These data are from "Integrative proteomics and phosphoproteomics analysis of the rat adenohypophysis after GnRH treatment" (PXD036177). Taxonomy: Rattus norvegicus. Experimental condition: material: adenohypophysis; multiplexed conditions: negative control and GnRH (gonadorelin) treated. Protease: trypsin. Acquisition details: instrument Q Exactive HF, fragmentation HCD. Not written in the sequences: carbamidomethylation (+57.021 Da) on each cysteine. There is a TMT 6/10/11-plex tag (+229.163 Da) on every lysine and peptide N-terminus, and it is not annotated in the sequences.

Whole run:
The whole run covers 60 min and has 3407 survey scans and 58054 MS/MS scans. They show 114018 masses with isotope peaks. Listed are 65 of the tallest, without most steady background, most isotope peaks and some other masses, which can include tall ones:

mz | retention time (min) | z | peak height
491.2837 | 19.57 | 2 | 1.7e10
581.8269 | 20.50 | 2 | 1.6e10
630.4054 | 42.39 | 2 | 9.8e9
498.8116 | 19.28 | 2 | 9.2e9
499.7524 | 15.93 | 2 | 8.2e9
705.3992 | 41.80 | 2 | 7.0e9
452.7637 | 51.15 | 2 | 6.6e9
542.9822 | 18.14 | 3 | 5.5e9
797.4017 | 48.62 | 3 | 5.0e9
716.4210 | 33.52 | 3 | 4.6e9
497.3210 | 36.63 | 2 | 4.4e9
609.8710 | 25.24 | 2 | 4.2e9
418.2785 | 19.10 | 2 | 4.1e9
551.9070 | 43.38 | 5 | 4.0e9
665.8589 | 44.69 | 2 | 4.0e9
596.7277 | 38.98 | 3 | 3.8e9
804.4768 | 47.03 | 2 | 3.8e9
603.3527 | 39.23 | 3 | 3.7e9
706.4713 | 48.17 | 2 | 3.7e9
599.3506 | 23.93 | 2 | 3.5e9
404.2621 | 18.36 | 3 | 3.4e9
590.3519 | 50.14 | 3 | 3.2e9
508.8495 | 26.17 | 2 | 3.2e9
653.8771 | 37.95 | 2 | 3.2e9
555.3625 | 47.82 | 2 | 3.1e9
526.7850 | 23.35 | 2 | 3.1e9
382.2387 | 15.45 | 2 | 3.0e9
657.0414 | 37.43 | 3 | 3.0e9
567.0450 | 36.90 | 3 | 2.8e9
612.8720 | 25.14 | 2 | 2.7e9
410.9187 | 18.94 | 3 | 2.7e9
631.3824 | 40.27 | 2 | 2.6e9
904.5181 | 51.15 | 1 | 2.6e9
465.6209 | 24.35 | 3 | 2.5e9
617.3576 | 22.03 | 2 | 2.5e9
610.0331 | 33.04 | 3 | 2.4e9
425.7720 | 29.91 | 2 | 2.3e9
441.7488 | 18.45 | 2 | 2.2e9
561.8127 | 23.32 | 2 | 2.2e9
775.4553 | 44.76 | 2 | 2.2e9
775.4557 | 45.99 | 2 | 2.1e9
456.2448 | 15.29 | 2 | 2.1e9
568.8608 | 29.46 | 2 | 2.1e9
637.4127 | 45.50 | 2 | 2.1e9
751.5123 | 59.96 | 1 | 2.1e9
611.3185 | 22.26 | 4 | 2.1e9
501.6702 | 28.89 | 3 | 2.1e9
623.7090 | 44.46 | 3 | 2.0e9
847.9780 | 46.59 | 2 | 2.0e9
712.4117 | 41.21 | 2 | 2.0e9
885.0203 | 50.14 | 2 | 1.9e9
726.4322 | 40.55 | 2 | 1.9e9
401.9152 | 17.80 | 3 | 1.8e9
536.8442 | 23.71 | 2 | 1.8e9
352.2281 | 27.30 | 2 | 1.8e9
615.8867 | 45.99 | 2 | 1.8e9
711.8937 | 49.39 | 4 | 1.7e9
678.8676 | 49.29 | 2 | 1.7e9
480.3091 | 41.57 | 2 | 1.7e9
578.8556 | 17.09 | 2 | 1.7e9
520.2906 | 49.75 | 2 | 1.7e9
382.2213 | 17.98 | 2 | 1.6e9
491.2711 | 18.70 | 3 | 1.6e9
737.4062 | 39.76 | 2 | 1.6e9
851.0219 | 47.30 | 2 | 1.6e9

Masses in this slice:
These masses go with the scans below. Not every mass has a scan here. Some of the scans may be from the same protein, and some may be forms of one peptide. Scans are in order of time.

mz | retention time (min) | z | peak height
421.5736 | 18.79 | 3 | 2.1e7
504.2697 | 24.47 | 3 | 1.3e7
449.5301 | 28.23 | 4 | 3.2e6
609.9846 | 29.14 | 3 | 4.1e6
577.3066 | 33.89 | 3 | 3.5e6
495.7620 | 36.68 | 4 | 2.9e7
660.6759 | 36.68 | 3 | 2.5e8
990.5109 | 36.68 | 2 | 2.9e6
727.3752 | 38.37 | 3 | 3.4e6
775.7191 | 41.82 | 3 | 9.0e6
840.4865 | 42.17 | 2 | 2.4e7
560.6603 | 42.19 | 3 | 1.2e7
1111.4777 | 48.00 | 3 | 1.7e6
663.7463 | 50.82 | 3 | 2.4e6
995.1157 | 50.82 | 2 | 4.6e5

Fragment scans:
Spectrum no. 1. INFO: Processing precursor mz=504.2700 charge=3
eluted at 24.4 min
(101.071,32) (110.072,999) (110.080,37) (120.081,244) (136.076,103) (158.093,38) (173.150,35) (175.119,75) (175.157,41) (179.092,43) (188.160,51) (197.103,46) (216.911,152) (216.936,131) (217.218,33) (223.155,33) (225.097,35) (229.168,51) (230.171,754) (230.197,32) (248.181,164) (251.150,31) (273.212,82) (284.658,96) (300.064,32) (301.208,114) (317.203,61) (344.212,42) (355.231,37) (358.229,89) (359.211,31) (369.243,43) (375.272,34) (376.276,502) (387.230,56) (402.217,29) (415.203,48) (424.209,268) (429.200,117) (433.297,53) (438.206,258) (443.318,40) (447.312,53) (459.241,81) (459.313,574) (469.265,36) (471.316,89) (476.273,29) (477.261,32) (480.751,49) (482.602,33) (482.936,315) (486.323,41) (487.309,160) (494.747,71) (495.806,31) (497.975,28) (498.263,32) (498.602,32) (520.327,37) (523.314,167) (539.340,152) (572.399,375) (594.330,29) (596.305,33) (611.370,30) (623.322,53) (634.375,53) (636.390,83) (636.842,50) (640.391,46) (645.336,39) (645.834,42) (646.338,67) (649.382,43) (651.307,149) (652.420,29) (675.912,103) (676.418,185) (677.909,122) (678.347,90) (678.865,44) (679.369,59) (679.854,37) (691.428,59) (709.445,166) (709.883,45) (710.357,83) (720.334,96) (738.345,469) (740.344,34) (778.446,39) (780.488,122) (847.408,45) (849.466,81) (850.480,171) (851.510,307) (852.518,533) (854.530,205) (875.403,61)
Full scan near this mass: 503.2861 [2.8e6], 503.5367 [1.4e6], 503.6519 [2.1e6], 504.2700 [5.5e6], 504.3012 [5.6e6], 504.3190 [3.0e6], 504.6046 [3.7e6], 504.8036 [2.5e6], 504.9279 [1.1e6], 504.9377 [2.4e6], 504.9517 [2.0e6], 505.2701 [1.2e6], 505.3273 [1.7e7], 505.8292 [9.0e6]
Rank 1: NCFSHLM[+15.9949]K
Probability correct: 99%
From: Mannose-6-phosphate isomerase (Mpi, Q68FX1)
Annotated peaks: 110.072 -> immonium H; 120.081 -> immonium F; 230.171 -> whole tag; 344.212 -> b1; 355.231 -> y4-CH4SO++; 376.276 -> y1; 387.230 -> y4++; 429.200 -> b5-H2O++; 438.206 -> b5++; 459.313 -> y2-CH4SO; 482.936 -> p-CH4SO+++; 494.747 -> b6++; 498.263 -> p-H2O+++; 498.602 -> p-H2O+++ isotope; 523.314 -> y2; 572.399 -> y3-CH4SO; 623.322 -> a3; 636.390 -> y3; 651.307 -> b3; 720.334 -> b4-H2O; 738.345 -> b4; 847.408 -> a5; 875.403 -> b5

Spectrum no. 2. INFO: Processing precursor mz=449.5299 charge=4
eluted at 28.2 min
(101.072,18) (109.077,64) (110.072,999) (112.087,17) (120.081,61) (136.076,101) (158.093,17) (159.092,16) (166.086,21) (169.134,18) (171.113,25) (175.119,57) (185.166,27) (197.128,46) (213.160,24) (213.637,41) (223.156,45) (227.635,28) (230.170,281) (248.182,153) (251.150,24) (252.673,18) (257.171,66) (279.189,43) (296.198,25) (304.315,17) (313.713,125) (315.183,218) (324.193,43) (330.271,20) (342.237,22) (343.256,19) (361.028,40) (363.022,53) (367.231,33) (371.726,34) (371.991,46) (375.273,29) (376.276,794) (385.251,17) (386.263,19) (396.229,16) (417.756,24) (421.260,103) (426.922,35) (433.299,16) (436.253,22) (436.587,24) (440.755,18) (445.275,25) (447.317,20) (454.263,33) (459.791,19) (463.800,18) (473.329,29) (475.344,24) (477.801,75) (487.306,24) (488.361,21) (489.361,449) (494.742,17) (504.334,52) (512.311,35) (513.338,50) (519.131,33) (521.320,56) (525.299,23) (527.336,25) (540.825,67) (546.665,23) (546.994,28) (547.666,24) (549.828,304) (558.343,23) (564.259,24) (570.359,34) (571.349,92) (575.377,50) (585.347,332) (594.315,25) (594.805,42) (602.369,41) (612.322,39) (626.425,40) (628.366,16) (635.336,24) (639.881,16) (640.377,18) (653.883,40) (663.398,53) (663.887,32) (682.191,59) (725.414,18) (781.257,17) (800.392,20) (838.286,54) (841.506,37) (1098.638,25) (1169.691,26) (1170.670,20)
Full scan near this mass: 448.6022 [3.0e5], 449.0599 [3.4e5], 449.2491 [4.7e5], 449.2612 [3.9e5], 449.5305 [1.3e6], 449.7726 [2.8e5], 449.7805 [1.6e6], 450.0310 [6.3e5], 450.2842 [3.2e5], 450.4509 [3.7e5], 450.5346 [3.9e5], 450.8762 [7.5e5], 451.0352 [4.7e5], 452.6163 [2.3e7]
Rank 1: RQDIVLSGAHIK
Probability correct: 99%
From: Kinesin-like protein KIF1B (Kif1b, O88658)
Annotated peaks: 101.072 -> immonium Q; 110.072 -> immonium H; 112.087 -> immonium R-NH3; 185.166 -> internal IV-CO; 213.160 -> internal IV; 223.156 -> internal HI-CO; 230.170 -> whole tag; 251.150 -> internal HI; 313.713 -> y3++; 315.183 -> b3++; 371.726 -> b4++; 376.276 -> y1; 421.260 -> b5++; 436.253 -> b10+++; 436.587 -> b10+++ isotope; 445.275 -> p-NH3++++; 477.801 -> b6++; 489.361 -> y2; 512.311 -> b7-H2O++; 521.320 -> b7++; 527.336 -> y8++; 540.825 -> b8-H2O++; 549.828 -> b8++; 585.347 -> b9++; 626.425 -> y3; 653.883 -> b10++; 725.414 -> b4-NH3; 841.506 -> b5; 1169.691 -> b9

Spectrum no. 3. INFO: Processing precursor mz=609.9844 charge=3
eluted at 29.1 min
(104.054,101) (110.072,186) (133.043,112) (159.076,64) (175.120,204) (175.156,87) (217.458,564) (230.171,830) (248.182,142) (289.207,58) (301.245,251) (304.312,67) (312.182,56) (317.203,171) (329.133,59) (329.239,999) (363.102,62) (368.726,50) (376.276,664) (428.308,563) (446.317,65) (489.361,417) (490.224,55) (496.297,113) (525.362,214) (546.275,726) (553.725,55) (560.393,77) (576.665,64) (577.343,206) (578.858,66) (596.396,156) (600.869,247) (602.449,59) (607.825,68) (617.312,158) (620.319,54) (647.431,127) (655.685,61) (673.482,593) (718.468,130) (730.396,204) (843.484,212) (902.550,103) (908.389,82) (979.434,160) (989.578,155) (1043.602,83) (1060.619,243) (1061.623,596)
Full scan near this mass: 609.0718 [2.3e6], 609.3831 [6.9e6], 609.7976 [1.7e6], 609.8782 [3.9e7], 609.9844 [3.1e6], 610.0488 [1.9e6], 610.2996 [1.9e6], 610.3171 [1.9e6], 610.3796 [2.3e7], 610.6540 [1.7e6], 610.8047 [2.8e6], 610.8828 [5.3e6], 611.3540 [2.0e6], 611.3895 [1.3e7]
Rank 1: SM[+15.9949]NEGSGAMASALK
Probability correct: 99%
From: Mannose-6-phosphate isomerase (Mpi, Q68FX1)
Annotated peaks: 104.054 -> immonium M; 230.171 -> whole tag; 289.207 -> a1; 317.203 -> b1; 376.276 -> y1; 489.361 -> y2; 560.393 -> y3; 647.431 -> y4; 718.468 -> y5; 979.434 -> b8

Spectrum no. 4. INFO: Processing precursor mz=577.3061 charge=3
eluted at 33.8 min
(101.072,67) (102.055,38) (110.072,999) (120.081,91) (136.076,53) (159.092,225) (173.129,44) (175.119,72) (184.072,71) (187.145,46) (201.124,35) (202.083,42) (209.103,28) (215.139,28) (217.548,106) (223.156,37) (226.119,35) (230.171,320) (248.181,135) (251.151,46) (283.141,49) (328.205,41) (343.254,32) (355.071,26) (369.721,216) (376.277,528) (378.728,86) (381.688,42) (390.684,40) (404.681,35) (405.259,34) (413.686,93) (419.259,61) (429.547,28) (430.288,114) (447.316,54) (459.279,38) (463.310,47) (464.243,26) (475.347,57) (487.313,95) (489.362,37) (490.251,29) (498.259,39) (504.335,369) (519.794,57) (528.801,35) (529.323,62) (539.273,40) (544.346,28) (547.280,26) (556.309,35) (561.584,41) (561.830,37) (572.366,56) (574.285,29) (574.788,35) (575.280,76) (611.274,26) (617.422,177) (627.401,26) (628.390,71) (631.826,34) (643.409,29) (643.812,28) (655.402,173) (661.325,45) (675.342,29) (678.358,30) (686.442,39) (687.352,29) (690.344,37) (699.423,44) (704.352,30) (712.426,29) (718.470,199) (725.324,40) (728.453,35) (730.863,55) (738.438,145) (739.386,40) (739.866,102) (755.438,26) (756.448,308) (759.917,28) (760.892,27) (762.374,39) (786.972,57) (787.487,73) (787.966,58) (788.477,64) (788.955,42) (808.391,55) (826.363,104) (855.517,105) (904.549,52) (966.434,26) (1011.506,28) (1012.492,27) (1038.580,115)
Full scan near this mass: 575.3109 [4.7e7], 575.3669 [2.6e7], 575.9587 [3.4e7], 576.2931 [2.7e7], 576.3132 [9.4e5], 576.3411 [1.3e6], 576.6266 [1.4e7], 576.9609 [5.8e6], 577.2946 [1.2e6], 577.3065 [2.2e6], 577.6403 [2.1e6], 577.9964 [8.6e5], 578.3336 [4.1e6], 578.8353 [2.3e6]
Rank 1: SM[+15.9949]M[+15.9949]NTWTLQK
Probability correct: 99%
From: Endoplasmic reticulum aminopeptidase 1 (Erap1, Q9JJ22)
Annotated peaks: 101.072 -> immonium Q; 159.092 -> immonium W; 230.171 -> whole tag; 376.277 -> y1; 464.243 -> b2; 487.313 -> y2-NH3; 504.335 -> y2; 547.280 -> b3-CH4SO; 611.274 -> b3; 617.422 -> y3; 661.325 -> b4-CH4SO; 718.470 -> y4; 725.324 -> b4; 826.363 -> b5; 904.549 -> y5

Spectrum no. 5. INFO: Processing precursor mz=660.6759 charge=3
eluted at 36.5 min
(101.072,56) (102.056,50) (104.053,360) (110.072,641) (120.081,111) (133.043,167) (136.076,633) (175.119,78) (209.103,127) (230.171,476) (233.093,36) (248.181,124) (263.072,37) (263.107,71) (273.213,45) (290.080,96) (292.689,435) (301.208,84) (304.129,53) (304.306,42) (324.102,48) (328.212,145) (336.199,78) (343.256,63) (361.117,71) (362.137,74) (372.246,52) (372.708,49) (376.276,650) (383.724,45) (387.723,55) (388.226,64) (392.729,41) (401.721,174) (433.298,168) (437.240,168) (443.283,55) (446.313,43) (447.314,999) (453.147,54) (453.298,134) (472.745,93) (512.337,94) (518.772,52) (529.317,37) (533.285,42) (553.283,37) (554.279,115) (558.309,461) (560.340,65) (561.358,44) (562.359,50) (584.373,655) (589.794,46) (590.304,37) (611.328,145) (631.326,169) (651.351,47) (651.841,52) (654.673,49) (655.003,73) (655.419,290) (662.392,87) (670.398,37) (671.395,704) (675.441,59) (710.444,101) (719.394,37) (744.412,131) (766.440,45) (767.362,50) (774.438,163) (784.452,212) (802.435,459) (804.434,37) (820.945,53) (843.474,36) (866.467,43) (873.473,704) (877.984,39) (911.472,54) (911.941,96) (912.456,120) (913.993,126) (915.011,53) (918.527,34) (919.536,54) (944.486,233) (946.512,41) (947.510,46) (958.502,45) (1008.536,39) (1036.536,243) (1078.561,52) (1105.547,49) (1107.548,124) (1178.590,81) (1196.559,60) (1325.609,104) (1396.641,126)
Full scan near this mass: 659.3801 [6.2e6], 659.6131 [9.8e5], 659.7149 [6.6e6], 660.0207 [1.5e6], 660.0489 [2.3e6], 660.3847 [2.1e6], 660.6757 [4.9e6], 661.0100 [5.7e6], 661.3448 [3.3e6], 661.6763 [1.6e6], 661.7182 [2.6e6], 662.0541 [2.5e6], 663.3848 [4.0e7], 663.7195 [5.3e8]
Rank 1: AAADLMAYCEAHAK
Probability correct: 99%
From: Guanine nucleotide-binding protein subunit gamma (A0A9X9ZA26)
Annotated peaks: 102.056 -> immonium E; 104.053 -> immonium M; 110.072 -> immonium H; 133.043 -> immonium C(cam); 136.076 -> immonium Y; 209.103 -> internal AH; 230.171 -> whole tag; 273.213 -> a1; 290.080 -> internal CE; 292.689 -> y3++; 301.208 -> b1; 324.102 -> internal YC; 328.212 -> y4++; 361.117 -> internal CEA; 372.246 -> b2; 376.276 -> y1; 383.724 -> y5-H2O++; 392.729 -> y5++; 443.283 -> b3; 447.314 -> y2; 453.147 -> internal YCE; 472.745 -> y6++; 554.279 -> y7++; 558.309 -> b4; 584.373 -> y3; 589.794 -> y8++; 654.673 -> p-H2O+++; 655.003 -> p-NH3+++; 671.395 -> b5; 766.440 -> y5-H2O; 767.362 -> b12++; 774.438 -> a6; 784.452 -> y5; 802.435 -> b6; 873.473 -> b7; 944.486 -> y6; 1008.536 -> a8; 1036.536 -> b8; 1107.548 -> y7; 1178.590 -> y8; 1196.559 -> b9; 1325.609 -> b10; 1396.641 -> b11

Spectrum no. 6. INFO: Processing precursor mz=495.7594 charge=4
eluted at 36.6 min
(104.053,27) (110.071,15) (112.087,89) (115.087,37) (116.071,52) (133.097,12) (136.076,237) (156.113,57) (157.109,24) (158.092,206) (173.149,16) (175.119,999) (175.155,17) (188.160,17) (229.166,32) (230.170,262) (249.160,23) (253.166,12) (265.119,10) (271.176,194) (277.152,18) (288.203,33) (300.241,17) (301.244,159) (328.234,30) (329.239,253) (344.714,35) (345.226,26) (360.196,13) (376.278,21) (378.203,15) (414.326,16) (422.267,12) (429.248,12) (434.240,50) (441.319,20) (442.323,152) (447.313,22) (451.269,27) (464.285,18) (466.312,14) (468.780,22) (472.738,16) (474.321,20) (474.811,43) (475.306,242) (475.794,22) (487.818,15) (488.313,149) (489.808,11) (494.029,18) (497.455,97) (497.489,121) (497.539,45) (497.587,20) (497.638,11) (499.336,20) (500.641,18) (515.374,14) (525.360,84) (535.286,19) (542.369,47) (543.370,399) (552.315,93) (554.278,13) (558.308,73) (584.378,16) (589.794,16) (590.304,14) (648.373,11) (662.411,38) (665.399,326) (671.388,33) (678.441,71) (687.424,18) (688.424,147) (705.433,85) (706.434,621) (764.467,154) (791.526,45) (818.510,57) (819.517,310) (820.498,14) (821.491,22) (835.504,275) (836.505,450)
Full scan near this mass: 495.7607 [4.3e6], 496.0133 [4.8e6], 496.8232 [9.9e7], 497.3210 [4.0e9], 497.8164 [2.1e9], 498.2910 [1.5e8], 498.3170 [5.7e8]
The same neutral mass as scan 5, in a different charge state and at about the same time. Shared peaks include scan 5's b4, b5, y1, y2, y3, y6++, y7++ and y8++.
Rank 1: AAADLMAYCEAHAK
Probability correct: 90%
From: Guanine nucleotide-binding protein subunit gamma (A0A9X9ZA26)
Annotated peaks: 104.053 -> immonium M; 110.071 -> immonium H; 136.076 -> immonium Y; 230.170 -> whole tag; 376.278 -> y1; 447.313 -> y2; 472.738 -> y6++; 554.278 -> y7++; 558.308 -> b4; 584.378 -> y3; 589.794 -> y8++; 671.388 -> b5

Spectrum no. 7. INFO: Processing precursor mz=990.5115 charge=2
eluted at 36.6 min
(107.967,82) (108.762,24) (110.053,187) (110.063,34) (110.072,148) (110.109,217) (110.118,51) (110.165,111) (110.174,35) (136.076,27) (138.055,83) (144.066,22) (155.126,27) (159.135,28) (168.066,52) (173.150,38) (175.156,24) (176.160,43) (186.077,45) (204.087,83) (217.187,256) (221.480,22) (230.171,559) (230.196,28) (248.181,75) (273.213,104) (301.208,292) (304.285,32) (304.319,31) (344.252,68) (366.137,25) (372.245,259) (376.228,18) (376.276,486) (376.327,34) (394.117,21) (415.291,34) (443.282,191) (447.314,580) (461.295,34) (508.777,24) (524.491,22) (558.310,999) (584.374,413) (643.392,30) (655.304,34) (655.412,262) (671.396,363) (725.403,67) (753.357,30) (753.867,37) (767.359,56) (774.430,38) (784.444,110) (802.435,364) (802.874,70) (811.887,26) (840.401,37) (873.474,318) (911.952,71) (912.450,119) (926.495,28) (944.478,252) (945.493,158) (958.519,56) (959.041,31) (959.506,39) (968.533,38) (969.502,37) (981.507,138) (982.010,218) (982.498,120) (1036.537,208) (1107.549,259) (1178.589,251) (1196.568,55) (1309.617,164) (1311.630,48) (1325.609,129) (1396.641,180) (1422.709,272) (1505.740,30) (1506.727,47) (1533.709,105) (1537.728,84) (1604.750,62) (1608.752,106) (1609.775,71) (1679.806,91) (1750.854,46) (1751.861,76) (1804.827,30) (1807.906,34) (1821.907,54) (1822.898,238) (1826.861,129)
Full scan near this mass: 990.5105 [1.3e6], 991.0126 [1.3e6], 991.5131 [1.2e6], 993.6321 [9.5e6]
Same neutral mass as scan 6, in a different charge state and at about the same time. Shared peaks include scan 6's b4, b5, y1, y2 and y3.
Rank 1: AAADLMAYCEAHAK
Probability correct: 99%
From: Guanine nucleotide-binding protein subunit gamma (A0A9X9ZA26)
Annotated peaks: 110.072 -> immonium H; 136.076 -> immonium Y; 230.171 -> whole tag; 273.213 -> a1; 301.208 -> b1; 344.252 -> a2; 372.245 -> b2; 376.276 -> y1; 415.291 -> a3; 443.282 -> b3; 447.314 -> y2; 558.310 -> b4; 584.374 -> y3; 655.412 -> y4; 671.396 -> b5; 767.359 -> b12++; 784.444 -> y5; 802.435 -> b6; 802.874 -> b13++; 840.401 -> y13++; 873.474 -> b7; 944.478 -> y6; 981.507 -> p-H2O++; 982.010 -> p-NH3++; 1036.537 -> b8; 1107.549 -> y7; 1178.589 -> y8; 1196.568 -> b9; 1309.617 -> y9; 1325.609 -> b10; 1396.641 -> b11; 1422.709 -> y10; 1533.709 -> b12; 1537.728 -> y11; 1604.750 -> b13; 1608.752 -> y12; 1679.806 -> y13

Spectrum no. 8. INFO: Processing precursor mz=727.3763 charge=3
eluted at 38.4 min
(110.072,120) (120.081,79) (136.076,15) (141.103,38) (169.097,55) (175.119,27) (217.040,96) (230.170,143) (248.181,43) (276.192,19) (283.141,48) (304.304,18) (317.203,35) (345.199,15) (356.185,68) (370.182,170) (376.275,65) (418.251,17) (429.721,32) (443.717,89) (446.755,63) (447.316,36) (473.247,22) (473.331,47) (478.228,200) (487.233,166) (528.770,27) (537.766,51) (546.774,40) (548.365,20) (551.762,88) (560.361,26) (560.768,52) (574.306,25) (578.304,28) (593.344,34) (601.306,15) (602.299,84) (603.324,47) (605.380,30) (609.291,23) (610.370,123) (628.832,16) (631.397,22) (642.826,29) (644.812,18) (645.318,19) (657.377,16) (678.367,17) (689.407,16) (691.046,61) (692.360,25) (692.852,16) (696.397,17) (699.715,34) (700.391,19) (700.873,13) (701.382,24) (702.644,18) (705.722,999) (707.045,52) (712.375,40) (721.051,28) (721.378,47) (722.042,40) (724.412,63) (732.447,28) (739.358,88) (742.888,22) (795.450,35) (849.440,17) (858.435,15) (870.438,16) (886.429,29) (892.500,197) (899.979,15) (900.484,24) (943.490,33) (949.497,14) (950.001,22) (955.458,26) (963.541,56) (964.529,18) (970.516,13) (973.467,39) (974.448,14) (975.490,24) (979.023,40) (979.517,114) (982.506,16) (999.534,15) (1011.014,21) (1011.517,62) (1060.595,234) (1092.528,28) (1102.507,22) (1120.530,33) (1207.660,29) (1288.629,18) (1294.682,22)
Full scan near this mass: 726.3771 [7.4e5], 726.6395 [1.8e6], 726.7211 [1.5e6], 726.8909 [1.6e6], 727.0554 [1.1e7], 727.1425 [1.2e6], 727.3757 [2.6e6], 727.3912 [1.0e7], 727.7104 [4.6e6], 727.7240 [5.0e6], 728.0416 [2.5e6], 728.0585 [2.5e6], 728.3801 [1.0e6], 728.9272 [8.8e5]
Rank 1: DQEHFSFPAPANPPLQR
Probability correct: 99%
From: Serine/threonine-protein kinase A-Raf (Araf, P14056)
Annotated peaks: 110.072 -> immonium H; 120.081 -> immonium F; 141.103 -> internal PA-CO; 169.097 -> internal PA; 175.119 -> y1; 230.170 -> whole tag; 283.141 -> internal PAN; 317.203 -> a1; 345.199 -> b1; 370.182 -> b4++; 443.717 -> b5++; 446.755 -> y8++; 478.228 -> b6-H2O++; 487.233 -> b6++; 551.762 -> b7-H2O++; 560.768 -> b7++; 574.306 -> a3; 593.344 -> y5-NH3; 602.299 -> b3; 609.291 -> b8++; 610.370 -> y5; 644.812 -> b9++; 645.318 -> b9++ isotope; 712.375 -> y13-H2O++; 721.378 -> y13++; 724.412 -> y6; 739.358 -> b4; 795.450 -> y7; 858.435 -> a5; 886.429 -> b5; 892.500 -> y8; 955.458 -> b6-H2O; 963.541 -> y9; 973.467 -> b6; 1060.595 -> y10; 1092.528 -> a7; 1102.507 -> b7-H2O; 1120.530 -> b7; 1207.660 -> y11; 1288.629 -> b9; 1294.682 -> y12

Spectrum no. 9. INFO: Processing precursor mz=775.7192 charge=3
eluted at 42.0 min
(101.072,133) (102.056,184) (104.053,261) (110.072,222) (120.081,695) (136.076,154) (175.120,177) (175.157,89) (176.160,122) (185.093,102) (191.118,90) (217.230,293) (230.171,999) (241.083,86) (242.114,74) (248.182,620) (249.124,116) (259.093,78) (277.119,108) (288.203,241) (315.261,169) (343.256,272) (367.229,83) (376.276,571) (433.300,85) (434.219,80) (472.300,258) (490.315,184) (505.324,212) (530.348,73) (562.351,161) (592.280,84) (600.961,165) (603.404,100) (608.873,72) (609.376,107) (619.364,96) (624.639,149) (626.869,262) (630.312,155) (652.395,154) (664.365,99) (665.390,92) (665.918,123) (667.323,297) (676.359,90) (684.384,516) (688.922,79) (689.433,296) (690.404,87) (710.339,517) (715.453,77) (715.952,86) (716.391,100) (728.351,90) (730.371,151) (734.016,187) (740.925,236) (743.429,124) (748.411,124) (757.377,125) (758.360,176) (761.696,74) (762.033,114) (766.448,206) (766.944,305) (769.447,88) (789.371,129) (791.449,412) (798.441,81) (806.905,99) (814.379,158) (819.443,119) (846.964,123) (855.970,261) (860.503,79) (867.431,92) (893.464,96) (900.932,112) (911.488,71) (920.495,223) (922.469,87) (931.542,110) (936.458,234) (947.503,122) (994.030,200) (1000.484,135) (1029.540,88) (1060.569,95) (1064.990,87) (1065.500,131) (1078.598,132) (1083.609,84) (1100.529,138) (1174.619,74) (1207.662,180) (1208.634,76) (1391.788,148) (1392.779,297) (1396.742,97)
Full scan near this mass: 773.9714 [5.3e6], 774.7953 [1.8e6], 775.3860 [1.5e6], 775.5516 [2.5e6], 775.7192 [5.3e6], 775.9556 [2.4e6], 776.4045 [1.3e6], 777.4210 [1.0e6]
Rank 1: no peptide assigned

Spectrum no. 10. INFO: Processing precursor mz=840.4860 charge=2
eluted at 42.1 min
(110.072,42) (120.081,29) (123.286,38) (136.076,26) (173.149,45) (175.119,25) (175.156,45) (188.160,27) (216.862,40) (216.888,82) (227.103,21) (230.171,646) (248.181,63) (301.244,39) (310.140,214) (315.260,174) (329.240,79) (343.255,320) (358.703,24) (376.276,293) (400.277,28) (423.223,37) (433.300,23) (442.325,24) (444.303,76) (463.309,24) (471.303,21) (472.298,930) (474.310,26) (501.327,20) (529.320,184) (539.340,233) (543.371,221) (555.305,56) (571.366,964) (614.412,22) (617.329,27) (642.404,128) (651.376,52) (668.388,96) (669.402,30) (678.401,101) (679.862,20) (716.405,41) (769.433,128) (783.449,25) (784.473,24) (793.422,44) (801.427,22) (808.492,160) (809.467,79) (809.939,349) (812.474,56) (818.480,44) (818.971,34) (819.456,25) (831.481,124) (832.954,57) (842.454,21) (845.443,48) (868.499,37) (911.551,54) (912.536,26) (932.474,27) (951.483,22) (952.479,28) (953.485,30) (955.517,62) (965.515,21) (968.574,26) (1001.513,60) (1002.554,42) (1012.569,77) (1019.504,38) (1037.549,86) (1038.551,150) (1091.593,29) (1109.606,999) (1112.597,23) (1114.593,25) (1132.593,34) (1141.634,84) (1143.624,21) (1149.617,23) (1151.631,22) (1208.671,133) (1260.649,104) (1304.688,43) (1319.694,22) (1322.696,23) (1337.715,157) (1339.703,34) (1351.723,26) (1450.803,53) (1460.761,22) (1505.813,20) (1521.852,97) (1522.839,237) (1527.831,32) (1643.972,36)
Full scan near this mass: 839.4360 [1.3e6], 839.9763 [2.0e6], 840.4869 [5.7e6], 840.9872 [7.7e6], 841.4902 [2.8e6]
Rank 1: IEVPGSVTEYK
Probability correct: 99%
From: Mannose-6-phosphate isomerase (Mpi, Q68FX1)
Annotated peaks: 136.076 -> immonium Y; 230.171 -> whole tag; 315.260 -> a1; 343.255 -> b1; 376.276 -> y1; 444.303 -> a2; 472.298 -> b2; 539.340 -> y2; 543.371 -> a3; 555.305 -> y8++; 571.366 -> b3; 668.388 -> y3; 769.433 -> y4; 784.473 -> a6; 812.474 -> b6; 831.481 -> p-H2O++; 868.499 -> y5; 911.551 -> b7; 1091.593 -> y8-H2O; 1109.606 -> y8; 1141.634 -> b9; 1208.671 -> y9; 1304.688 -> b10; 1319.694 -> y10-H2O; 1337.715 -> y10

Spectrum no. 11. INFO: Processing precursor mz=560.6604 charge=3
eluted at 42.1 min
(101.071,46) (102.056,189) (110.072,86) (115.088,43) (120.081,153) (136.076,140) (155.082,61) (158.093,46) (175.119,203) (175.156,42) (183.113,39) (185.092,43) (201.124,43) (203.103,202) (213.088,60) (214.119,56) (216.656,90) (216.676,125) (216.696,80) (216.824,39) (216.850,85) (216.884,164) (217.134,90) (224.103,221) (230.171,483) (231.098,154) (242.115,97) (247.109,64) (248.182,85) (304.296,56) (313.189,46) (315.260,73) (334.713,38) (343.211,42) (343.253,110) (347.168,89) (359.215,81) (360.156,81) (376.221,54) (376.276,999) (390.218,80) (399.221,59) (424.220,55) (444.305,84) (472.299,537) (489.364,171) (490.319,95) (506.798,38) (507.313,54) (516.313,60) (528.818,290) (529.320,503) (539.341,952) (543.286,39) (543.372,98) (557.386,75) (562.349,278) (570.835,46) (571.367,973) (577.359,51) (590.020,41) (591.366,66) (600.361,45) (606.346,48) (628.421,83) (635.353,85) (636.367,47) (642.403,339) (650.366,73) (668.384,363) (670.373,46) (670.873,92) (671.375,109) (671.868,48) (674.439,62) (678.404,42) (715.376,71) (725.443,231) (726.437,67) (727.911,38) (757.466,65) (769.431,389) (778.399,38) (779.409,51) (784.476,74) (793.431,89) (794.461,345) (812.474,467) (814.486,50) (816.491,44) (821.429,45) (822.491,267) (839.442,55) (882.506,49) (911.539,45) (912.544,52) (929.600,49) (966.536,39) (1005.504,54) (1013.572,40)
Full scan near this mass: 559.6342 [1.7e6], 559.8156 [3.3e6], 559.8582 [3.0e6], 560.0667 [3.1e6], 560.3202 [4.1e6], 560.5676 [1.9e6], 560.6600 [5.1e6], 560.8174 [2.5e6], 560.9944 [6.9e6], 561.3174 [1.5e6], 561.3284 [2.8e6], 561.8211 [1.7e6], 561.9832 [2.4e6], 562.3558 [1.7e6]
Same neutral mass as scan 10, in a different charge state and at about the same time. The peaks in common include that scan's b2, b3, b6, b7, y1, y2, y3 and y4.
Rank 1: IEVPGSVTEYK
Probability correct: 99%
From: Mannose-6-phosphate isomerase (Mpi, Q68FX1)
Annotated peaks: 102.056 -> immonium E; 136.076 -> immonium Y; 155.082 -> internal PG; 183.113 -> internal VT-H2O; 201.124 -> internal VT; 203.103 -> internal TE-CO; 213.088 -> internal TE-H2O; 224.103 -> internal PGS-H2O; 230.171 -> whole tag; 231.098 -> internal TE; 242.115 -> internal PGS; 315.260 -> a1; 343.253 -> b1; 376.276 -> y1; 444.305 -> a2; 472.299 -> b2; 539.341 -> y2; 543.372 -> a3; 571.367 -> b3; 650.366 -> y3-H2O; 668.384 -> y3; 725.443 -> b5; 769.431 -> y4; 784.476 -> a6; 794.461 -> b6-H2O; 812.474 -> b6; 911.539 -> b7; 912.544 -> b7 isotope

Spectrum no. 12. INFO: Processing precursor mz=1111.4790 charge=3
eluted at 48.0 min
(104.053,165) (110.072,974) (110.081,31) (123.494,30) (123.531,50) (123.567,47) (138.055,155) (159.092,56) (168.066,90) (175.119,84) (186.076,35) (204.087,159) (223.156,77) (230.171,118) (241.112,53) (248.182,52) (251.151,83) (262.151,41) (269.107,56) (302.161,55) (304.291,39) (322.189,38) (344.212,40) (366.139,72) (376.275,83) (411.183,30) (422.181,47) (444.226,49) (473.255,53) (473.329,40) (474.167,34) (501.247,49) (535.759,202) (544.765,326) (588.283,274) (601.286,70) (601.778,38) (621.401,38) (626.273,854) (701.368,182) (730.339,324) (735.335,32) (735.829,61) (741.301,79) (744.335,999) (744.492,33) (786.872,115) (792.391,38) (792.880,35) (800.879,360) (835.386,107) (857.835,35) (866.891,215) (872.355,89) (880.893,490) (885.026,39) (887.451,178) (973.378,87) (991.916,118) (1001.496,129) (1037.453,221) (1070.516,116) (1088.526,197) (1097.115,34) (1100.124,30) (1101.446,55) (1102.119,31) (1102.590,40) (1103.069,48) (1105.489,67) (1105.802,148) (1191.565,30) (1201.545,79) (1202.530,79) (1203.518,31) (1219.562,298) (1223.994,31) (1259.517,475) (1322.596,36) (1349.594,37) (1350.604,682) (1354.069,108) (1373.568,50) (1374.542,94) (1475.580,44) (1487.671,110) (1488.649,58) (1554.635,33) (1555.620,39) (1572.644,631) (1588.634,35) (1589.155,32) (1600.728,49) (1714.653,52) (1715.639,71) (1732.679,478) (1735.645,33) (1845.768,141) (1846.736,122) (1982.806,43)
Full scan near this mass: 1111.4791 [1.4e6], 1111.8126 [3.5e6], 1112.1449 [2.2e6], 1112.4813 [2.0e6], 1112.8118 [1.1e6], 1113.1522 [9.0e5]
Rank 1: NEDLWNSMMHICPTDGTQTMDGFCSR
Probability correct: 99%
From: Endoplasmic reticulum aminopeptidase 1 (Erap1, Q9JJ22)
Annotated peaks: 104.053 -> immonium M; 110.072 -> immonium H; 159.092 -> immonium W; 175.119 -> y1; 223.156 -> internal HI-CO; 230.171 -> whole tag; 241.112 -> internal MH-CO; 251.151 -> internal HI; 262.151 -> y2; 269.107 -> internal MH; 344.212 -> b1; 411.183 -> internal HIC; 422.181 -> y3; 473.255 -> b2; 474.167 -> internal CPTD; 501.247 -> internal LWNS; 588.283 -> b3; 626.273 -> y5; 701.368 -> b4; 735.335 -> b10-H2O++; 735.829 -> b10-NH3++; 741.301 -> y6; 744.335 -> b10++; 800.879 -> b11++; 857.835 -> y15-H2O++; 872.355 -> y7; 880.893 -> b12++; 887.451 -> b5; 973.378 -> y8; 991.916 -> y17++; 1001.496 -> b6; 1037.453 -> b15++; 1070.516 -> b7-H2O; 1088.526 -> b7; 1101.446 -> y9; 1105.489 -> p-H2O+++; 1105.802 -> p-NH3+++; 1191.565 -> a8; 1201.545 -> b8-H2O; 1202.530 -> b8-NH3; 1219.562 -> b8; 1259.517 -> y11; 1350.604 -> b9; 1354.069 -> b21++; 1373.568 -> b22-H2O++; 1374.542 -> y12; 1475.580 -> y13; 1487.671 -> b10; 1554.635 -> y14-H2O; 1555.620 -> y14-NH3; 1572.644 -> y14; 1600.728 -> b11; 1714.653 -> y15-H2O; 1715.639 -> y15-NH3; 1732.679 -> y15; 1845.768 -> y16; 1982.806 -> y17

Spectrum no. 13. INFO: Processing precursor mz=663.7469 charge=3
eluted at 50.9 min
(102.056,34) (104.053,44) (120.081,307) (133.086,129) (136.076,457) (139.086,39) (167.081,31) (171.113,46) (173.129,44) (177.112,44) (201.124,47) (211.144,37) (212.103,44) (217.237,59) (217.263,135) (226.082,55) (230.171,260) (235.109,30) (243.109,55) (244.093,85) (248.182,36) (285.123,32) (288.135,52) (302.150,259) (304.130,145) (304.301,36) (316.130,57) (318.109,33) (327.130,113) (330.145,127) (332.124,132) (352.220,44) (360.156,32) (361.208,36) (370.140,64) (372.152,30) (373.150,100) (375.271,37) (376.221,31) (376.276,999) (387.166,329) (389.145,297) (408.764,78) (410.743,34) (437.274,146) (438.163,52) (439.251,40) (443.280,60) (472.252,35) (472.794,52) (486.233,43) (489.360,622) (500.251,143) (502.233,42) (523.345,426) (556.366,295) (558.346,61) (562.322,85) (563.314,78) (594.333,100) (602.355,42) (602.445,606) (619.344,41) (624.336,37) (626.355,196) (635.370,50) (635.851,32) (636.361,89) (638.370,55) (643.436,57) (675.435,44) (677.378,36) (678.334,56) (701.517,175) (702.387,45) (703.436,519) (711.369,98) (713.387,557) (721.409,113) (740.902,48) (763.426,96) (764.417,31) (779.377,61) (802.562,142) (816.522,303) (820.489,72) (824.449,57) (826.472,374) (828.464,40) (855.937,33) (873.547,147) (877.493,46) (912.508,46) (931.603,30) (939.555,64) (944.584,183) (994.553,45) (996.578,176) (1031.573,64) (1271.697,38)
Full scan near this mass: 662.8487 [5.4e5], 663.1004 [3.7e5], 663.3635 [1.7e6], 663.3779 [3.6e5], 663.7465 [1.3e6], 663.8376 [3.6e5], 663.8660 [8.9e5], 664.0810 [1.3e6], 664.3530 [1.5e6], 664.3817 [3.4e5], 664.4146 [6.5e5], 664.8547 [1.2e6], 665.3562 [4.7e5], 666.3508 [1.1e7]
Rank 1: GGVLFIGANETVLLK
Probability correct: 99%
From: Mannose-6-phosphate isomerase (Mpi, Q68FX1)
Annotated peaks: 102.056 -> immonium E; 120.081 -> immonium F; 230.171 -> whole tag; 243.109 -> internal GAN; 372.152 -> internal GANE; 376.276 -> y1; 443.280 -> b3; 489.360 -> y2; 556.366 -> b4; 602.445 -> y3; 701.517 -> y4; 703.436 -> b5; 802.562 -> y5; 816.522 -> b6; 873.547 -> b7; 931.603 -> y6; 944.584 -> b8; 1271.697 -> b11-NH3

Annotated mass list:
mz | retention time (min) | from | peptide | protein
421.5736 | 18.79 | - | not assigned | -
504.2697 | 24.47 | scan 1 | NCFSHLM[+15.9949]K | Mpi
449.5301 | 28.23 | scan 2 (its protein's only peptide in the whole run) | RQDIVLSGAHIK | Kif1b (rests on one peptide)
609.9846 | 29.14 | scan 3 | SM[+15.9949]NEGSGAMASALK | Mpi
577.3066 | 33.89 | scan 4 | SM[+15.9949]M[+15.9949]NTWTLQK | Erap1
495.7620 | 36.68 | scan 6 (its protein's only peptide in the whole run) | AAADLMAYCEAHAK | Guanine nucleotide-binding protein subunit gamma (A0A9X9ZA26) (rests on one peptide)
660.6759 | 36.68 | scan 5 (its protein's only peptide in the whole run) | AAADLMAYCEAHAK | Guanine nucleotide-binding protein subunit gamma (A0A9X9ZA26) (rests on one peptide)
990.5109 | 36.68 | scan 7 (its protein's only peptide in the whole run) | AAADLMAYCEAHAK | Guanine nucleotide-binding protein subunit gamma (A0A9X9ZA26) (rests on one peptide)
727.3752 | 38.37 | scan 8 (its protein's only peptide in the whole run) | DQEHFSFPAPANPPLQR | Araf (rests on one peptide)
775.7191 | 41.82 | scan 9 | not assigned | -
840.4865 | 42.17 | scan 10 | IEVPGSVTEYK | Mpi
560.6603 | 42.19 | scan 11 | IEVPGSVTEYK | Mpi
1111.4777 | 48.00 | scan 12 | NEDLWNSMMHICPTDGTQTMDGFCSR | Erap1
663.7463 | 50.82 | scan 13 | GGVLFIGANETVLLK | Mpi
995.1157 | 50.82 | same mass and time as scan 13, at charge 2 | GGVLFIGANETVLLK | Mpi

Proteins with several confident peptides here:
- Scans 1, 3, 10, 11 and 13: 4 peptides of Mannose-6-phosphate isomerase (Mpi, Q68FX1). These scans cover residues 182-203, 350-360 and 393-407 of its 423 residues.
- Scans 4 and 12: 2 peptides of Endoplasmic reticulum aminopeptidase 1 (Erap1, Q9JJ22). These scans cover residues 464-489 and 508-517 of its 930 residues.